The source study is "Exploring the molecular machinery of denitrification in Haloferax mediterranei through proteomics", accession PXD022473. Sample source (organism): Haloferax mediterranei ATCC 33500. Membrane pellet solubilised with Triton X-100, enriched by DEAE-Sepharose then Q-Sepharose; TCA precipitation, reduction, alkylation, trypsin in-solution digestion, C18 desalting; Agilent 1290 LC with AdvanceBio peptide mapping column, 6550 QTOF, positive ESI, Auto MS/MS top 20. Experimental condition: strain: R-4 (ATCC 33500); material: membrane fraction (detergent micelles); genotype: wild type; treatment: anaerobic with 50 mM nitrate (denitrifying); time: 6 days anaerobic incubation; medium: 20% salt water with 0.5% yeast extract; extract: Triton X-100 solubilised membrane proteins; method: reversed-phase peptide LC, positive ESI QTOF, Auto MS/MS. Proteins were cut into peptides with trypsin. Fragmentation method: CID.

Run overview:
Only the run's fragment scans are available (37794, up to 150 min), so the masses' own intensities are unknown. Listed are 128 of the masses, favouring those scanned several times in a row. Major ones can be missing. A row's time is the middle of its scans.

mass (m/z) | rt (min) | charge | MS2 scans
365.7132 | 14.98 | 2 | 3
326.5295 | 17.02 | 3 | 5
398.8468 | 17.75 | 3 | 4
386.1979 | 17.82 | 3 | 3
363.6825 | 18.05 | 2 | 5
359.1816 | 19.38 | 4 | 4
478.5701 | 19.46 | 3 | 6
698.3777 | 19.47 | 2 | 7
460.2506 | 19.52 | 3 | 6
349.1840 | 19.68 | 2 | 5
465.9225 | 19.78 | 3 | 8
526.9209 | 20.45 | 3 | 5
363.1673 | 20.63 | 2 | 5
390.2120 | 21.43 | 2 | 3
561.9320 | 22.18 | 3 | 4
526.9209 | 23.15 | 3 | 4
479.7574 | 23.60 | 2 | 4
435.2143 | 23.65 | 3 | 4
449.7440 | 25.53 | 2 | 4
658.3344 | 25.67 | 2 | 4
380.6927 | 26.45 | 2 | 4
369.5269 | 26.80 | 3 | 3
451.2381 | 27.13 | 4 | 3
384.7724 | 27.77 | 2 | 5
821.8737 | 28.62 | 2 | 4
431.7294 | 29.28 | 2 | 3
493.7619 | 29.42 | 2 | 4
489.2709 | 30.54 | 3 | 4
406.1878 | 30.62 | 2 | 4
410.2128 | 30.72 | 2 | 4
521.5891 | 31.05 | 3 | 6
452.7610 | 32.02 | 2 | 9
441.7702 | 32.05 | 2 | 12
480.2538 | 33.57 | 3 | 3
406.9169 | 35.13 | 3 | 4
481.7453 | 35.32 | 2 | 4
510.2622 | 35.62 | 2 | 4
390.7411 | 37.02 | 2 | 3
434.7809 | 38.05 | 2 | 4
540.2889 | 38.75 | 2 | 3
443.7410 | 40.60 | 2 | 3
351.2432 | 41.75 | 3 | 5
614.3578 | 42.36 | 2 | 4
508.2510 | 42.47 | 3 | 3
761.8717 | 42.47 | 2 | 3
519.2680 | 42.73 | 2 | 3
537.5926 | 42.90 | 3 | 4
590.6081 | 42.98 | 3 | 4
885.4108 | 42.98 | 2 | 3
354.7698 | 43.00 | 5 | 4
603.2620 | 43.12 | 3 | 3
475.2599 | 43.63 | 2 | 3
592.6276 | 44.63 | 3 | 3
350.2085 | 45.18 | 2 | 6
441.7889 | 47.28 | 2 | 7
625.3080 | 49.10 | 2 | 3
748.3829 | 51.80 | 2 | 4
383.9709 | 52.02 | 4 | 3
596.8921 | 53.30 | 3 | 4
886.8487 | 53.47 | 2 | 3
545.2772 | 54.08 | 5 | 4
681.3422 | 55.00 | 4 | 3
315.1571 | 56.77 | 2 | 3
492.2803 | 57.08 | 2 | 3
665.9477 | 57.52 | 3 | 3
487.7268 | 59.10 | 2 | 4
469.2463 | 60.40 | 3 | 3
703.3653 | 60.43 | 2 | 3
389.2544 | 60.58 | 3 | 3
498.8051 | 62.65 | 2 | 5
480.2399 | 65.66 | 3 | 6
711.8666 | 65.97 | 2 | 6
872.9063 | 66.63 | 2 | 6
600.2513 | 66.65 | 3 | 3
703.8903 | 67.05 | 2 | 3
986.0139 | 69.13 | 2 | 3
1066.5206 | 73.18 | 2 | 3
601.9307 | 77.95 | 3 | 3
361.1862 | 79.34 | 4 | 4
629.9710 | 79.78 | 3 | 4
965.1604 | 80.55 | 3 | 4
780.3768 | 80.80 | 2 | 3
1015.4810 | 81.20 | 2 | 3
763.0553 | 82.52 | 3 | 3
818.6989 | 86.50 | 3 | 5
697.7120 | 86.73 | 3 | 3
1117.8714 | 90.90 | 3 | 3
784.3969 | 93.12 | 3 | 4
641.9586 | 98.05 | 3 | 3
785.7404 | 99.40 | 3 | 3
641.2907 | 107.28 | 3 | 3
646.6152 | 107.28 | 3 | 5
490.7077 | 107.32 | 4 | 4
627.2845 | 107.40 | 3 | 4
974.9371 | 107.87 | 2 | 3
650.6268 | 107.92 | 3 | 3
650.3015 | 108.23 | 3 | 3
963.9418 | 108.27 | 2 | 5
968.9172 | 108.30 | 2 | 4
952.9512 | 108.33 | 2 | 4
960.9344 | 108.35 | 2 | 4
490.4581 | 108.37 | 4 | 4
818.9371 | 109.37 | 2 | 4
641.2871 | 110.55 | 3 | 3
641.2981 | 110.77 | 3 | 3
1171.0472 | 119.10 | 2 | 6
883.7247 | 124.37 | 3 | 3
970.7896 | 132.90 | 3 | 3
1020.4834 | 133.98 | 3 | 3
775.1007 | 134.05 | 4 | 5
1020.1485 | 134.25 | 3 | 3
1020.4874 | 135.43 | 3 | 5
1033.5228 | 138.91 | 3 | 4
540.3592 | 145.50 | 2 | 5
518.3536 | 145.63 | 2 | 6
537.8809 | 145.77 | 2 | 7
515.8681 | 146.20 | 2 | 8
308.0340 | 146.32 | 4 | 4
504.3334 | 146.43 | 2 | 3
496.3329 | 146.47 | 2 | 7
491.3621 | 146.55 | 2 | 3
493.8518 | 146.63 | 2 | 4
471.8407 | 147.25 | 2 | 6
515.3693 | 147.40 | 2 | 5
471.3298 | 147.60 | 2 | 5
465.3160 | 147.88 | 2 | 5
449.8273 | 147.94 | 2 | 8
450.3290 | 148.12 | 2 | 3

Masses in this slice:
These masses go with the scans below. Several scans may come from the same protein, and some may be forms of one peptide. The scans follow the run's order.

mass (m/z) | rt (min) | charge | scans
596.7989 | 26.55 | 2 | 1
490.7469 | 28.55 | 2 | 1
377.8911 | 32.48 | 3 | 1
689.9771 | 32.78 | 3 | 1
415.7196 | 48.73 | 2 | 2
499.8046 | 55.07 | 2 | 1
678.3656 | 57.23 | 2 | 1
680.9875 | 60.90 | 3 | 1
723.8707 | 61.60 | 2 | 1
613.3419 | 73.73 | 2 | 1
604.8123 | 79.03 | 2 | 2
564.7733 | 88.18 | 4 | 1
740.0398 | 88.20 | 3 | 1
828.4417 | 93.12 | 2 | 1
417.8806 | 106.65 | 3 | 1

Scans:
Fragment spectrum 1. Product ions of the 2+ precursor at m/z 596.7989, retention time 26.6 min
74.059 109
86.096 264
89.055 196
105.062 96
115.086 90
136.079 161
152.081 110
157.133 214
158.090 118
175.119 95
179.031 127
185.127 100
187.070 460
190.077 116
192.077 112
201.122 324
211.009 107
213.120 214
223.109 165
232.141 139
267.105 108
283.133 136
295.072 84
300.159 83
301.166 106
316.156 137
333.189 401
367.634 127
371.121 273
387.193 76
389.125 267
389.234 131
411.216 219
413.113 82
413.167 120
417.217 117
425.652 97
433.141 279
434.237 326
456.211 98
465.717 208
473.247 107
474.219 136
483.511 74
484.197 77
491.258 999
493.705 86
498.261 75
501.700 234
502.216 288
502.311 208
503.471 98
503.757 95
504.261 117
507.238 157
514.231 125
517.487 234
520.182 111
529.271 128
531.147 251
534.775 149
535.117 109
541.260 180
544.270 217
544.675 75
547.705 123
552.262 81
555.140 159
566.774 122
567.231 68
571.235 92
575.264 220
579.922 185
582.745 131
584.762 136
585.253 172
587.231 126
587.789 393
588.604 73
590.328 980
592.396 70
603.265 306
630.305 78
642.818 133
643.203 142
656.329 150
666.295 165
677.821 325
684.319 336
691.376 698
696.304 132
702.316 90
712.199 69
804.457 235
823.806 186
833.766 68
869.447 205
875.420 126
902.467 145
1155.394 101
Putative IDs:
  ADSDLTVGTTGR (0.99)
Source protein: Adenylosuccinate synthetase (purA, I3R3P6)
Labelled peaks: 175.119: y1, 232.141: y2, 333.189: y3, 434.237: y4, 491.258: y5, 590.328: y6, 691.376: y7, 804.457: y8, 187.070: b2, 502.216: b5, 603.265: b6, 158.090: y1-NH3, 473.247: y5-H2O, 902.467: y9-NH3, 371.121: b4-H2O, 585.253: b6-H2O, 684.319: b7-H2O, 474.219: a5, 587.789: prec-H2O^2, 201.122: internal-TV, 74.059: Imm-T, 86.096: Imm-L/I

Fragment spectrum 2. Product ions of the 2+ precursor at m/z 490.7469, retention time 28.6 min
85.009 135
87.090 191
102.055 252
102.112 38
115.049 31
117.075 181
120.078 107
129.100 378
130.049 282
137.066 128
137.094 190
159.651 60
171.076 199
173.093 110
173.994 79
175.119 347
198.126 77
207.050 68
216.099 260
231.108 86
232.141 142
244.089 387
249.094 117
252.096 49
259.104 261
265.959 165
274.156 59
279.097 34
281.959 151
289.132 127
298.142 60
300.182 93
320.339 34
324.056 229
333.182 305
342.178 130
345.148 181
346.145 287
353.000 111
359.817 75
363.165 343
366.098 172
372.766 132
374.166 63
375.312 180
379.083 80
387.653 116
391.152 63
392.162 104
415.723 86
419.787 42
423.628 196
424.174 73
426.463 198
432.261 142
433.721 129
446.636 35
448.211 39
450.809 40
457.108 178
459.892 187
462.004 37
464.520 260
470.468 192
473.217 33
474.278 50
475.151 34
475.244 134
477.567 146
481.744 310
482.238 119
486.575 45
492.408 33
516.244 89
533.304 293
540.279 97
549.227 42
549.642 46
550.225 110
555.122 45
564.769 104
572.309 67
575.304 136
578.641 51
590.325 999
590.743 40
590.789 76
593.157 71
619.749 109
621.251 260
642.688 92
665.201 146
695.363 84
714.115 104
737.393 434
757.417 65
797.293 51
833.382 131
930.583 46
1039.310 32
Putative IDs:
  GGEFGTVTGR (0.99)
Source protein: Adenylosuccinate synthetase (purA, I3R3P6)
Labelled peaks: 175.119: y1, 232.141: y2, 333.182: y3, 432.261: y4, 533.304: y5, 590.325: y6, 737.393: y7, 433.721: y8^2, 115.049: b2, 244.089: b3, 549.227: b6, 572.309: y6-H2O, 216.099: a3, 481.744: prec-H2O^2, 482.238: prec-NH3^2, 102.055: Imm-E, 120.078: Imm-F

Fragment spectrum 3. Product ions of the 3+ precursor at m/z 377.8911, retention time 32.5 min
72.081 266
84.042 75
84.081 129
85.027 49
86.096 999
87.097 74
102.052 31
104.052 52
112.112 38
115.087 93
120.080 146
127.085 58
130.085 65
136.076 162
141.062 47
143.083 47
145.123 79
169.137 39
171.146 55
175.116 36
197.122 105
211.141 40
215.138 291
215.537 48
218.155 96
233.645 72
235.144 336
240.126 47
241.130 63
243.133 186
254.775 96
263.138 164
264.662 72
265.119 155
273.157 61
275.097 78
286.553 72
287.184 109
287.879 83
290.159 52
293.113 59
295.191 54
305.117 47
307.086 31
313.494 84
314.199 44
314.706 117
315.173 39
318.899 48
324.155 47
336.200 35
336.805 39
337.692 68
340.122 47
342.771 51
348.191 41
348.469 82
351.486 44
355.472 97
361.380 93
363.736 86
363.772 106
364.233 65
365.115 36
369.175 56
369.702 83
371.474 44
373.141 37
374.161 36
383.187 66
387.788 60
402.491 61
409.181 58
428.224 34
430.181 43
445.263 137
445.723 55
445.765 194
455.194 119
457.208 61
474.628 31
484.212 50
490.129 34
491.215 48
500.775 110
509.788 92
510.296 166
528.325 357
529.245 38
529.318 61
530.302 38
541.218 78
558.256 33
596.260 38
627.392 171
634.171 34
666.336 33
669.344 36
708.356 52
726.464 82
Putative IDs:
  LEYVVPQKR (0.99)
Source protein: Adenylosuccinate synthetase (purA, I3R3P6)
Labelled peaks: 175.116: y1, 528.325: y4, 264.662: y4^2, 627.392: y5, 314.199: y5^2, 726.464: y6, 363.736: y6^2, 445.263: y7^2, 509.788: y8^2, 243.133: b2, 500.775: y8-H2O^2, 215.138: a2, 72.081: Imm-V, 84.081: Imm-K-NH3, 86.096: Imm-L/I, 136.076: Imm-Y

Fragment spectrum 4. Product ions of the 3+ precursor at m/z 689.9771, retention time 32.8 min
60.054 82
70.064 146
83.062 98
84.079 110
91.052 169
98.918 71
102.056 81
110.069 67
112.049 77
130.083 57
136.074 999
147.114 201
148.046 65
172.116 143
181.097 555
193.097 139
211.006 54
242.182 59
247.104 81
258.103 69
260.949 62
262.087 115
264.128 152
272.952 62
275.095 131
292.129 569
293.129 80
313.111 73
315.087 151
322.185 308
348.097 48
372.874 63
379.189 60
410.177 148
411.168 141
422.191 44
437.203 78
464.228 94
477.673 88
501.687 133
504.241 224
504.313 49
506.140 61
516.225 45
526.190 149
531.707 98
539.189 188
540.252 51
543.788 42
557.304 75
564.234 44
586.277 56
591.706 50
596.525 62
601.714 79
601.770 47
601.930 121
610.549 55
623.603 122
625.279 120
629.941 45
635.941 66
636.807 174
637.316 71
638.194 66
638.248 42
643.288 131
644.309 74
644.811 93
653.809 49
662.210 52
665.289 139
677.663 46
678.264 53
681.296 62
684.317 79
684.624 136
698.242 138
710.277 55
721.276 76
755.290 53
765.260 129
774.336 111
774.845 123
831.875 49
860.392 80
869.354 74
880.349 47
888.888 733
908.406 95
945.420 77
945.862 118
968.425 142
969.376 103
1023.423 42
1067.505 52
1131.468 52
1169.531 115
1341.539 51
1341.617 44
Putative IDs:
  YQGGDNAGHTVVEDGEEYK (0.90)
Source protein: Adenylosuccinate synthetase (purA, I3R3P6)
Labelled peaks: 147.114: y1, 625.279: y5, 869.354: y7, 968.425: y8, 1067.505: y9, 831.875: y15^2, 860.392: y16^2, 888.888: y17^2, 292.129: b2, 422.191: y3-NH3, 644.309: y11-H2O^2, 102.056: Imm-E, 110.069: Imm-H, 136.074: Imm-Y, 644.811: y11-H2O^2 iso1

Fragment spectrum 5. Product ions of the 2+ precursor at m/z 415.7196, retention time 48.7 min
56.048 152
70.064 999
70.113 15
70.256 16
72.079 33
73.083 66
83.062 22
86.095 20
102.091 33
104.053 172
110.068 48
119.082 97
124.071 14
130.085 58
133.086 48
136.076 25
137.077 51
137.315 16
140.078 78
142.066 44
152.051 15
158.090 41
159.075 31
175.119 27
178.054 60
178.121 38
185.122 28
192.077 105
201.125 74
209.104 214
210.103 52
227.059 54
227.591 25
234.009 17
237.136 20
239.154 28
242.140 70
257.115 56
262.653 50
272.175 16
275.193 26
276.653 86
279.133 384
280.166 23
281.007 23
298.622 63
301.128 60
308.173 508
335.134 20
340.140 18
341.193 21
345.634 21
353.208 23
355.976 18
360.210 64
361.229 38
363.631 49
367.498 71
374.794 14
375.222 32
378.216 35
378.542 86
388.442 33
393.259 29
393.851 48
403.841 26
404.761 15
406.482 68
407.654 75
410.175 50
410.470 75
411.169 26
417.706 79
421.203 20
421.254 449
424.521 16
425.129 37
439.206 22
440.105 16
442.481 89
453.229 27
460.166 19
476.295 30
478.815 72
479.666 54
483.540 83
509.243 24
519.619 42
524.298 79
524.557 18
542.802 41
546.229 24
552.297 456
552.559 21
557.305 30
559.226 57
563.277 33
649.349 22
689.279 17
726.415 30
Putative IDs:
  AHVIMPY (0.90)
Source protein: Adenylosuccinate synthetase (purA, I3R3P6)
Labelled peaks: 279.133: y2, 410.175: y3, 209.104: b2, 308.173: b3, 421.254: b4, 552.297: b5, 276.653: b5^2, 649.349: b6, 393.259: a4, 237.136: internal-HV, 70.064: Imm-P, 72.079: Imm-V, 86.095: Imm-L/I, 104.053: Imm-M, 136.076: Imm-Y

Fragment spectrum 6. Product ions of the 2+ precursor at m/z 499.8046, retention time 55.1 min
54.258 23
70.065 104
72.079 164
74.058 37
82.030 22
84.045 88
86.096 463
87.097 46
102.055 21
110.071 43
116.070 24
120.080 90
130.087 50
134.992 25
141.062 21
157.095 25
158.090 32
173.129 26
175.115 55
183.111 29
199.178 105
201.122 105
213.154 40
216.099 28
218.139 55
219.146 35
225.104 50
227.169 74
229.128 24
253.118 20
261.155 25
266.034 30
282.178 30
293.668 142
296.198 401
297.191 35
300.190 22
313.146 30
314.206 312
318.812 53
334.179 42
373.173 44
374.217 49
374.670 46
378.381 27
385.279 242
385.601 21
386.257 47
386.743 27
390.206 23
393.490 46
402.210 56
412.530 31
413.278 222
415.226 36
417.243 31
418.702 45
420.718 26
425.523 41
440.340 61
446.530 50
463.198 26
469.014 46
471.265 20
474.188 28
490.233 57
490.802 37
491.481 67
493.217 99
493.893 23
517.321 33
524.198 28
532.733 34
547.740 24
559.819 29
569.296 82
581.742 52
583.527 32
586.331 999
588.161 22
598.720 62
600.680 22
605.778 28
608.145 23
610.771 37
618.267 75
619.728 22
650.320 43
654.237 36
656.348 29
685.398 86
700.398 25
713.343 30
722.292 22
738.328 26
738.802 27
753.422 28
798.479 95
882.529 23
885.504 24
Putative IDs:
  LSLVPSGAVR (0.99)
Source protein: Adenylosuccinate synthetase (purA, I3R3P6)
Labelled peaks: 175.115: y1, 586.331: y6, 293.668: y6^2, 685.398: y7, 798.479: y8, 885.504: y9, 201.122: b2, 314.206: b3, 413.278: b4, 158.090: y1-NH3, 471.265: y5-H2O, 569.296: y6-NH3, 183.111: b2-H2O, 296.198: b3-H2O, 173.129: a2, 385.279: a4, 490.802: prec-H2O^2, 216.099: internal-SGA, 282.178: internal-SLV-H2O, 300.190: internal-SLV, 70.065: Imm-P, 72.079: Imm-V, 86.096: Imm-L/I

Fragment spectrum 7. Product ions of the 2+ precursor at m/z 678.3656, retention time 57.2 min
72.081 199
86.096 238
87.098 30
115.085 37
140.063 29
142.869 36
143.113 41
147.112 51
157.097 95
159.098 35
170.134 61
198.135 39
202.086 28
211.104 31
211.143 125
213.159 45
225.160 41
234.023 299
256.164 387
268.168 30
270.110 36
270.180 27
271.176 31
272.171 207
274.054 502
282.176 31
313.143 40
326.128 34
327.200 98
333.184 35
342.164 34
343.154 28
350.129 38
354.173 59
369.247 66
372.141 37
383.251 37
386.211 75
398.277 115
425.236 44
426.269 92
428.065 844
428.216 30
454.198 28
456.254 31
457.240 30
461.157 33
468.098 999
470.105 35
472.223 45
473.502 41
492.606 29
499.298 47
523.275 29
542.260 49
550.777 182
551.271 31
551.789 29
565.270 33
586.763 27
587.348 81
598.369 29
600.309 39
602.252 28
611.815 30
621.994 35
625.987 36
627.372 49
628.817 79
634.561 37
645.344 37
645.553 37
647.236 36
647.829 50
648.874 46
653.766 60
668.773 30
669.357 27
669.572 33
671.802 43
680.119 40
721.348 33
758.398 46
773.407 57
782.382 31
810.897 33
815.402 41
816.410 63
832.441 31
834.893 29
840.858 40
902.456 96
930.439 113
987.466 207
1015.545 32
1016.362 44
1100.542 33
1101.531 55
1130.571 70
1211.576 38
Putative IDs:
  VGVLGN[Deamidated]GC[Carbamidomethyl]VINPR (0.98)
Source protein: Adenylosuccinate synthetase (purA, I3R3P6)
Labelled peaks: 272.171: y2, 386.211: y3, 499.298: y4, 598.369: y5, 758.398: y6, 815.402: y7, 930.439: y8, 987.466: y9, 1100.542: y10, 550.777: y10^2, 600.309: y11^2, 628.817: y12^2, 157.097: b2, 256.164: b3, 369.247: b4, 426.269: b5, 542.260: y10-NH3^2, 523.275: b6-H2O, 669.357: prec-H2O^2, 270.180: internal-GVL, 327.200: internal-VIN, 72.081: Imm-V, 86.096: Imm-L/I, 87.098: Imm-L/I iso1

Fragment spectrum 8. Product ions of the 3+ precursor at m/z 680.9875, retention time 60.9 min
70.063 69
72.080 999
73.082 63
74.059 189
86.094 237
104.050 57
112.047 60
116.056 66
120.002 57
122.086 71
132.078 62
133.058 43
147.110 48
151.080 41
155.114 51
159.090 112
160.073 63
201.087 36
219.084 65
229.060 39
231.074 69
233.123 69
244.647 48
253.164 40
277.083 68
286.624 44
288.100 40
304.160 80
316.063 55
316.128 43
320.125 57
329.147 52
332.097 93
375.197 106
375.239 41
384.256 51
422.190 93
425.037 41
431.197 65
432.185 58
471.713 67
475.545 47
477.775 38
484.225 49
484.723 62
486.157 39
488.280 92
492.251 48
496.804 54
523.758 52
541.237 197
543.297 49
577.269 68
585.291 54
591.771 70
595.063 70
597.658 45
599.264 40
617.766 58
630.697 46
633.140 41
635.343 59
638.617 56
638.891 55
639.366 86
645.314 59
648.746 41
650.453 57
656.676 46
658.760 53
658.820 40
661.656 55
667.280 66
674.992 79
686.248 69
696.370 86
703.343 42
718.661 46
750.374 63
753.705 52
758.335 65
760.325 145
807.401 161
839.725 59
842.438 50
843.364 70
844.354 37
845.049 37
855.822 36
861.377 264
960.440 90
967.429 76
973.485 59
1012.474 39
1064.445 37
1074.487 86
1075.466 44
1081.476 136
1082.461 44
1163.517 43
Putative IDs:
  LREDDMTVNC[Carbamidomethyl]GDFLAER (0.90)
Source protein: Adenylosuccinate synthetase (purA, I3R3P6)
Labelled peaks: 304.160: y2, 375.197: y3, 488.280: y4, 244.647: y4^2, 635.343: y5, 750.374: y6, 807.401: y7, 967.429: y8, 484.225: y8^2, 1081.476: y9, 541.237: y9^2, 760.325: b6, 861.377: b7, 431.197: b7^2, 960.440: b8, 1074.487: b9, 617.766: b10^2, 1064.445: y9-NH3, 1163.517: y10-NH3, 253.164: b2-NH3, 843.364: b7-H2O, 844.354: b7-NH3, 422.190: b7-H2O^2, 471.713: b8-H2O^2, 201.087: internal-AE, 320.125: internal-GDF, 72.080: Imm-V, 74.059: Imm-T, 86.094: Imm-L/I, 104.050: Imm-M, 73.082: Imm-V iso1

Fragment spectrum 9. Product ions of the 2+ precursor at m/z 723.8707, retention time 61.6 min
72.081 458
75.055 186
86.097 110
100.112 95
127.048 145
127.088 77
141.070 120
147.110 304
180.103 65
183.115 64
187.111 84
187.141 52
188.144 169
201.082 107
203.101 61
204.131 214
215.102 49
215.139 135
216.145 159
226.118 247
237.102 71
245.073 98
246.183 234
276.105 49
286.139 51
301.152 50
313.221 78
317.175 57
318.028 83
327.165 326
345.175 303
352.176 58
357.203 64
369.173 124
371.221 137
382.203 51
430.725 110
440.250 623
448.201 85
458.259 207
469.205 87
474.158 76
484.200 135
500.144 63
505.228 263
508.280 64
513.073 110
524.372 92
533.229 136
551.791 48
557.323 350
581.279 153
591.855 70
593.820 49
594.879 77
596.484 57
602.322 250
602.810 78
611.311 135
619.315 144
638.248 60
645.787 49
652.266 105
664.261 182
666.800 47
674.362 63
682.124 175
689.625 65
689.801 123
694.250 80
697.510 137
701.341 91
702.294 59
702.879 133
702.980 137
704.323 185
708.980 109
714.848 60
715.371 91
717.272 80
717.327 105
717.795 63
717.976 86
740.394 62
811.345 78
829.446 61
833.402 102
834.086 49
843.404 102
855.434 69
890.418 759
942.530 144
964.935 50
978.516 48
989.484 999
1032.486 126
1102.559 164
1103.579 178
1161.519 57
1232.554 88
Putative IDs:
  [Carbamyl]-TVTIVGSQLGDEGK (0.90)
Source protein: Adenylosuccinate synthetase (purA, I3R3P6)
Labelled peaks: 147.110: y1, 204.131: y2, 448.201: y4, 505.228: y5, 833.402: y8, 890.418: y9, 989.484: y10, 1102.559: y11, 551.791: y11^2, 602.322: y12^2, 345.175: b3, 458.259: b4, 557.323: b5, 829.446: b8, 942.530: b9, 226.118: b2-H2O, 327.165: b3-H2O, 440.250: b4-H2O, 715.371: prec-NH3^2, 215.139: internal-TI, 286.139: internal-LGD, 72.081: Imm-V, 86.097: Imm-L/I

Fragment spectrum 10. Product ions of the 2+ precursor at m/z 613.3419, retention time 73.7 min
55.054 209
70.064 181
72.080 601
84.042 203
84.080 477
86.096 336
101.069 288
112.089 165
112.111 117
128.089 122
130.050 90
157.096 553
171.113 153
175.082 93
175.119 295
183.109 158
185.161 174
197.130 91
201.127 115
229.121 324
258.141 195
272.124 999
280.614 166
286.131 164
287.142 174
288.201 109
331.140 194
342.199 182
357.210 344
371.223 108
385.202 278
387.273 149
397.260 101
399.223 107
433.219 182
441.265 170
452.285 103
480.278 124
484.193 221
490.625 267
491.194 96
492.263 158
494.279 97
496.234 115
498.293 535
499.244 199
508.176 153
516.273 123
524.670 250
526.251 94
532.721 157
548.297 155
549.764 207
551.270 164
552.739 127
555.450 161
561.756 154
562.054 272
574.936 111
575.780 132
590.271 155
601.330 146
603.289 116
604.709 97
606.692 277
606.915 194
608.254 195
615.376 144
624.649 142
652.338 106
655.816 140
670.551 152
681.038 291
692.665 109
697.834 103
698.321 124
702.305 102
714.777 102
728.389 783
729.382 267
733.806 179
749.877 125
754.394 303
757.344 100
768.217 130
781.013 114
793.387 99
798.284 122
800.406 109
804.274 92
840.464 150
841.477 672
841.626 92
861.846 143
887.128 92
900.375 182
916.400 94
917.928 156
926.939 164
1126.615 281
Putative IDs:
  VGDLLDPEVLR (0.99)
Source protein: Adenylosuccinate synthetase (purA, I3R3P6)
Labelled peaks: 175.119: y1, 288.201: y2, 387.273: y3, 728.389: y6, 841.477: y7, 1126.615: y10, 157.096: b2, 272.124: b3, 385.202: b4, 498.293: b5, 480.278: b5-H2O, 399.223: internal-GDLL, 70.064: Imm-P, 72.080: Imm-V, 86.096: Imm-L/I

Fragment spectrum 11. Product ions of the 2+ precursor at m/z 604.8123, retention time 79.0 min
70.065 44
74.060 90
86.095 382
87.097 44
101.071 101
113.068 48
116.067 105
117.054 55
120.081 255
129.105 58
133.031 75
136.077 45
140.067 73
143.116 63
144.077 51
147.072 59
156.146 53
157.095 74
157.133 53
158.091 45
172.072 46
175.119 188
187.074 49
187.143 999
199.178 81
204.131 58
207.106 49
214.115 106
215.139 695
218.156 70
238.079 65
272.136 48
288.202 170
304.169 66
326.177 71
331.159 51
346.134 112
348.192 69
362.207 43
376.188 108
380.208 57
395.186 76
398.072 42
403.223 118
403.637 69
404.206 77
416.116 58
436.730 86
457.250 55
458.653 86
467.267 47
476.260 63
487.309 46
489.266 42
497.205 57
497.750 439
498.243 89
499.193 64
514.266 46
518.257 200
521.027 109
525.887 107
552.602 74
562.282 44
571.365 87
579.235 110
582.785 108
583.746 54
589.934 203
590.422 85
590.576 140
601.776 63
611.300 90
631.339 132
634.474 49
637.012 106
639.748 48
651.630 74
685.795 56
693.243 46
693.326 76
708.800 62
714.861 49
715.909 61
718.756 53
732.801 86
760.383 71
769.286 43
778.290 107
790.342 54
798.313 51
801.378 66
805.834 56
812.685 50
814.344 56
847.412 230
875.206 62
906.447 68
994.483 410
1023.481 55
Putative IDs:
  TLFSEIDDLR (0.99)
Source protein: Adenylosuccinate synthetase (purA, I3R3P6)
Labelled peaks: 175.119: y1, 288.202: y2, 403.223: y3, 518.257: y4, 631.339: y5, 760.383: y6, 847.412: y7, 994.483: y8, 497.750: y8^2, 215.139: b2, 362.207: b3, 158.091: y1-NH3, 74.060: a1, 187.143: a2, 348.192: internal-LFS, 86.095: Imm-L/I, 120.081: Imm-F, 87.097: Imm-L/I iso1

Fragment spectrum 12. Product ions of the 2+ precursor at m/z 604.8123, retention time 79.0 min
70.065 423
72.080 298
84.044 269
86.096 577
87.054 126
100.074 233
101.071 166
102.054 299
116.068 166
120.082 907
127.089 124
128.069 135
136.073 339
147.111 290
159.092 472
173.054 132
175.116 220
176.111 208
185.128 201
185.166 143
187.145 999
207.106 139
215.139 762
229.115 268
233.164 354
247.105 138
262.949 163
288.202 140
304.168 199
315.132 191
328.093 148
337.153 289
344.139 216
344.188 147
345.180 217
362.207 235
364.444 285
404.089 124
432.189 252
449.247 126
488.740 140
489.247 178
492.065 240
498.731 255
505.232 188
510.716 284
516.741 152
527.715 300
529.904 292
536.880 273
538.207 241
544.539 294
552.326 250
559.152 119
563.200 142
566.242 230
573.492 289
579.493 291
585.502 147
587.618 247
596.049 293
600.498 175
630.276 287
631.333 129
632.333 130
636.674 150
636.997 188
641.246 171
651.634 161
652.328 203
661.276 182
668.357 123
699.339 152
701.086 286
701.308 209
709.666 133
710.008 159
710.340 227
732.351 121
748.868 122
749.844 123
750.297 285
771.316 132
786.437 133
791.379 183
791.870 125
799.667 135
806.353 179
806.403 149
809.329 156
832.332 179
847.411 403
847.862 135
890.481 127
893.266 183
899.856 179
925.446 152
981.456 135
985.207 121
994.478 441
Same precursor as scan 11 and at about the same time. Shared peaks include that scan's b2, b3, y1, y2, y5, y7 and y8.
Putative IDs:
  TLFSEIDDLR (0.99)
Source protein: Adenylosuccinate synthetase (purA, I3R3P6)
Labelled peaks: 175.116: y1, 288.202: y2, 631.333: y5, 847.411: y7, 994.478: y8, 215.139: b2, 362.207: b3, 449.247: b4, 806.403: b7, 488.740: y8-H2O^2, 187.145: a2, 84.044: Imm-E-H2O, 86.096: Imm-L/I, 102.054: Imm-E, 120.082: Imm-F

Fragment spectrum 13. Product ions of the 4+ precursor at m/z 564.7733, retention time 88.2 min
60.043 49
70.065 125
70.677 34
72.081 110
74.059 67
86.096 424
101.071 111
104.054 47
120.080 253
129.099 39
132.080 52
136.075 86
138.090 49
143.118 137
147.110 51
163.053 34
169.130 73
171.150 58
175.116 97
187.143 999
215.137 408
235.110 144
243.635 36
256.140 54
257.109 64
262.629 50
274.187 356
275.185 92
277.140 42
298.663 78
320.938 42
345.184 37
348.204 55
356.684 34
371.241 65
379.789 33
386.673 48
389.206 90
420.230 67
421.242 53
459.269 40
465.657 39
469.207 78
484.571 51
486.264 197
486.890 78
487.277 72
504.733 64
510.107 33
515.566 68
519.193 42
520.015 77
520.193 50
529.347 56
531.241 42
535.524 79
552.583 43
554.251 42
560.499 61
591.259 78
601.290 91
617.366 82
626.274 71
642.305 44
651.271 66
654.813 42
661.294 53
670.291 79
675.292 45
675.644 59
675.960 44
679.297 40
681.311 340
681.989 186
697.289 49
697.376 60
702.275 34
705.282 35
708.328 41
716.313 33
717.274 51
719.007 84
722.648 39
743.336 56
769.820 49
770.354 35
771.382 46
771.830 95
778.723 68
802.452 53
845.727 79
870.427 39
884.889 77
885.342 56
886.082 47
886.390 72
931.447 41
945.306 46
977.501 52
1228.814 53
Putative IDs:
  TLFSEIDDLREQGLDPDVR and a potassium ion in place of a proton (+37.956 Da), position not fixed by the fragments (0.90)
Source protein: Adenylosuccinate synthetase (purA, I3R3P6)
Labelled peaks: 175.116: y1, 274.187: y2, 389.206: y3, 486.264: y4, 243.635: y4^2, 601.290: y5, 771.382: y7, 681.311: y17^3, 719.007: y18^3, 215.137: b2, 679.297: b11^2, 743.336: b12^2, 771.830: b13^2, 670.291: b11-H2O^2, 74.059: a1, 187.143: a2, 560.499: prec-NH3^4, 60.043: Imm-S, 70.065: Imm-P, 72.081: Imm-V, 86.096: Imm-L/I, 101.071: Imm-Q, 120.080: Imm-F

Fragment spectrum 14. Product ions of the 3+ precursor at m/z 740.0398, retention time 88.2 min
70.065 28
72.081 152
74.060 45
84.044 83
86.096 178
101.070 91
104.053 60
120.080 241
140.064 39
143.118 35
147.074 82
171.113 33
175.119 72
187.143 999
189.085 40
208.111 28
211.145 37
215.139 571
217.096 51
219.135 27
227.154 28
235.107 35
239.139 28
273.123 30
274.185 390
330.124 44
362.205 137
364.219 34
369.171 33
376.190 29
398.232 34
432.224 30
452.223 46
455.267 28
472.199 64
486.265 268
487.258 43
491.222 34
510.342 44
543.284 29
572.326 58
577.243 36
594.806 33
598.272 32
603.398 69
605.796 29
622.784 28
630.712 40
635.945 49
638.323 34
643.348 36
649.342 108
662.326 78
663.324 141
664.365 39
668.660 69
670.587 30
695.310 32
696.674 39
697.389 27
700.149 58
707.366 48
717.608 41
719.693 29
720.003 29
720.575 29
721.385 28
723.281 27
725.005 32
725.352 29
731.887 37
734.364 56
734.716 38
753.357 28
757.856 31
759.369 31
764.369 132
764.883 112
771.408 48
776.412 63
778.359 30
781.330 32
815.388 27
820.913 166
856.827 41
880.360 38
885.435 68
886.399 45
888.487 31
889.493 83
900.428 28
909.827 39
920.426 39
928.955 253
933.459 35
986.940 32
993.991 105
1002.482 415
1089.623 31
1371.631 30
Relative to scan 13, this peptide measures about 37.97 Da lighter. Recurring here: that scan's b2, y1, y2 and y4. Moved by the same mass, divided by the ion's charge: that scan's y17^3 to 668.660.
Putative IDs:
  TLFSEIDDLREQGLDPDVR (0.99)
Source protein: Adenylosuccinate synthetase (purA, I3R3P6)
Labelled peaks: 175.119: y1, 274.185: y2, 486.265: y4, 771.408: y7, 649.342: y11^2, 764.369: y13^2, 820.913: y14^2, 885.435: y15^2, 928.955: y16^2, 1002.482: y17^2, 668.660: y17^3, 215.139: b2, 362.205: b3, 920.426: y16-NH3^2, 993.991: y17-NH3^2, 74.060: a1, 187.143: a2, 734.364: prec-NH3^3, 143.118: internal-GL-CO, 171.113: internal-GL, 217.096: internal-FS-H2O, 235.107: internal-FS, 70.065: Imm-P, 72.081: Imm-V, 84.044: Imm-E-H2O, 86.096: Imm-L/I, 101.070: Imm-Q, 120.080: Imm-F

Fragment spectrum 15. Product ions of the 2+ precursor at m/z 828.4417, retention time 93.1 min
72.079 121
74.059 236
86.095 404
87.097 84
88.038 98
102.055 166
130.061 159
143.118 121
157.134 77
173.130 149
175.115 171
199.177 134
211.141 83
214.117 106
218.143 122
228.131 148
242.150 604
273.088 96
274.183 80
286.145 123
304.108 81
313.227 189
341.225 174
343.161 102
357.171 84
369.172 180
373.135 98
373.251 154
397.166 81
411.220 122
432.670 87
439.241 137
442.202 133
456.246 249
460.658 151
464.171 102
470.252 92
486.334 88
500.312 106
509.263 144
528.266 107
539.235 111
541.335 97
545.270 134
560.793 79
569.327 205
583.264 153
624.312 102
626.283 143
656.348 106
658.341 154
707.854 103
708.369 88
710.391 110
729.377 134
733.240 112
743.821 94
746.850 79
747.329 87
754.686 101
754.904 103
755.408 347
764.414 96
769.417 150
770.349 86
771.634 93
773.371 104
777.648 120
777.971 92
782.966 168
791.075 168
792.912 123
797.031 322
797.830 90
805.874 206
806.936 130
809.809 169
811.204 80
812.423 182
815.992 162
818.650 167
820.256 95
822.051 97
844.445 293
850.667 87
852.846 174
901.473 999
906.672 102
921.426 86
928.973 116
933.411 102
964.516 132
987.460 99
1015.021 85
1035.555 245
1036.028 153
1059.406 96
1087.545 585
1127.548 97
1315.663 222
Putative IDs:
  GALVDLWGGDADIVVR (0.99)
Source protein: Adenylosuccinate synthetase (purA, I3R3P6)
Labelled peaks: 274.183: y2, 373.251: y3, 486.334: y4, 844.445: y8, 901.473: y9, 1087.545: y10, 1315.663: y12, 658.341: y12^2, 764.414: y14^2, 242.150: b3, 341.225: b4, 456.246: b5, 569.327: b6, 755.408: b7, 812.423: b8, 769.417: y7-H2O, 541.335: a6, 72.079: Imm-V, 86.095: Imm-L/I, 88.038: Imm-D

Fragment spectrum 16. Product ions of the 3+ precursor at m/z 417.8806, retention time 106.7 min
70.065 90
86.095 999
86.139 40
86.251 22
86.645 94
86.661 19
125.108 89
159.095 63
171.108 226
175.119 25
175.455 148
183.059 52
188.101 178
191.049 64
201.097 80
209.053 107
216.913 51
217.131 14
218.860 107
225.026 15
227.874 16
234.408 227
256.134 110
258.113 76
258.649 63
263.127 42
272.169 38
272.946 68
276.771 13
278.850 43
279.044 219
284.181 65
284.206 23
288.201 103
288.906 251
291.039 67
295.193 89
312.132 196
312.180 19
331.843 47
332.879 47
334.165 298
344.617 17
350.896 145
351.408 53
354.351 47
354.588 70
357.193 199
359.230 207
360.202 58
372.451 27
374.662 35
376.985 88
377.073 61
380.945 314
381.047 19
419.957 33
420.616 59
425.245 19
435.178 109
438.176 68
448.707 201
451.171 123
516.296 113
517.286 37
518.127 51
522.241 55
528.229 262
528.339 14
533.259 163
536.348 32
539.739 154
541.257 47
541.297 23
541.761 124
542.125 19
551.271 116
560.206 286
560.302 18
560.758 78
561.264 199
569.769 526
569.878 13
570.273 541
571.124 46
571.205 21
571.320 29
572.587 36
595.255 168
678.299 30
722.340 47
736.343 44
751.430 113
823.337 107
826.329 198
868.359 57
Putative IDs:
  IGWLDIPMLR, carrying a calcium ion in place of two protons (+37.947 Da) at an undetermined site (0.90)
Source protein: Adenylosuccinate synthetase (purA, I3R3P6)
Labelled peaks: 175.119: y1, 288.201: y2, 516.296: y4, 258.649: y4^2, 541.257: y8^2, 569.769: y9^2, 357.193: b3, 736.343: b6, 560.758: y9-H2O^2, 561.264: y9-NH3^2, 70.065: Imm-P, 86.095: Imm-L/I, 159.095: Imm-W, 570.273: y9^2 iso1

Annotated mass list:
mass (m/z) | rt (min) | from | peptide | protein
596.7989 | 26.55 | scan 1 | ADSDLTVGTTGR | purA
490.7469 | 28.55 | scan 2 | GGEFGTVTGR | purA
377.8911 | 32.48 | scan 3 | LEYVVPQKR | purA
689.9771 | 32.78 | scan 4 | YQGGDNAGHTVVEDGEEYK | purA
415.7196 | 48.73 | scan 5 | AHVIMPY | purA
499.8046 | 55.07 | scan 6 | LSLVPSGAVR | purA
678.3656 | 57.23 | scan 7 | VGVLGN[Deamidated]GC[Carbamidomethyl]VINPR | purA
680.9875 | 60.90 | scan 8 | LREDDMTVNC[Carbamidomethyl]GDFLAER | purA
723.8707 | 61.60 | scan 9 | [Carbamyl]-TVTIVGSQLGDEGK | purA
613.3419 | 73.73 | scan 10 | VGDLLDPEVLR | purA
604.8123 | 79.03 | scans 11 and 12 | TLFSEIDDLR | purA
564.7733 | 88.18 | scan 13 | TLFSEIDDLREQGLDPDVR, carrying a potassium ion in place of a proton (+37.956 Da) at an undetermined site | purA
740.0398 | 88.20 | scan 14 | TLFSEIDDLREQGLDPDVR | purA
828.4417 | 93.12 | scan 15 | GALVDLWGGDADIVVR | purA
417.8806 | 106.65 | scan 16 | IGWLDIPMLR plus a calcium ion in place of two protons (+37.947 Da), site not determined | purA

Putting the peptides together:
- Scans 1, 2, 3, 4, 5, 6, 7, 8, 9, 10, 11, 12, 13, 14, 15 and 16: 14 peptides of Adenylosuccinate synthetase (purA, I3R3P6). These scans cover residues 2-60, 63-94, 99-105, 118-129, 146-156, 159-167, 198-214, 304-313 and 317-326 of its 443 residues.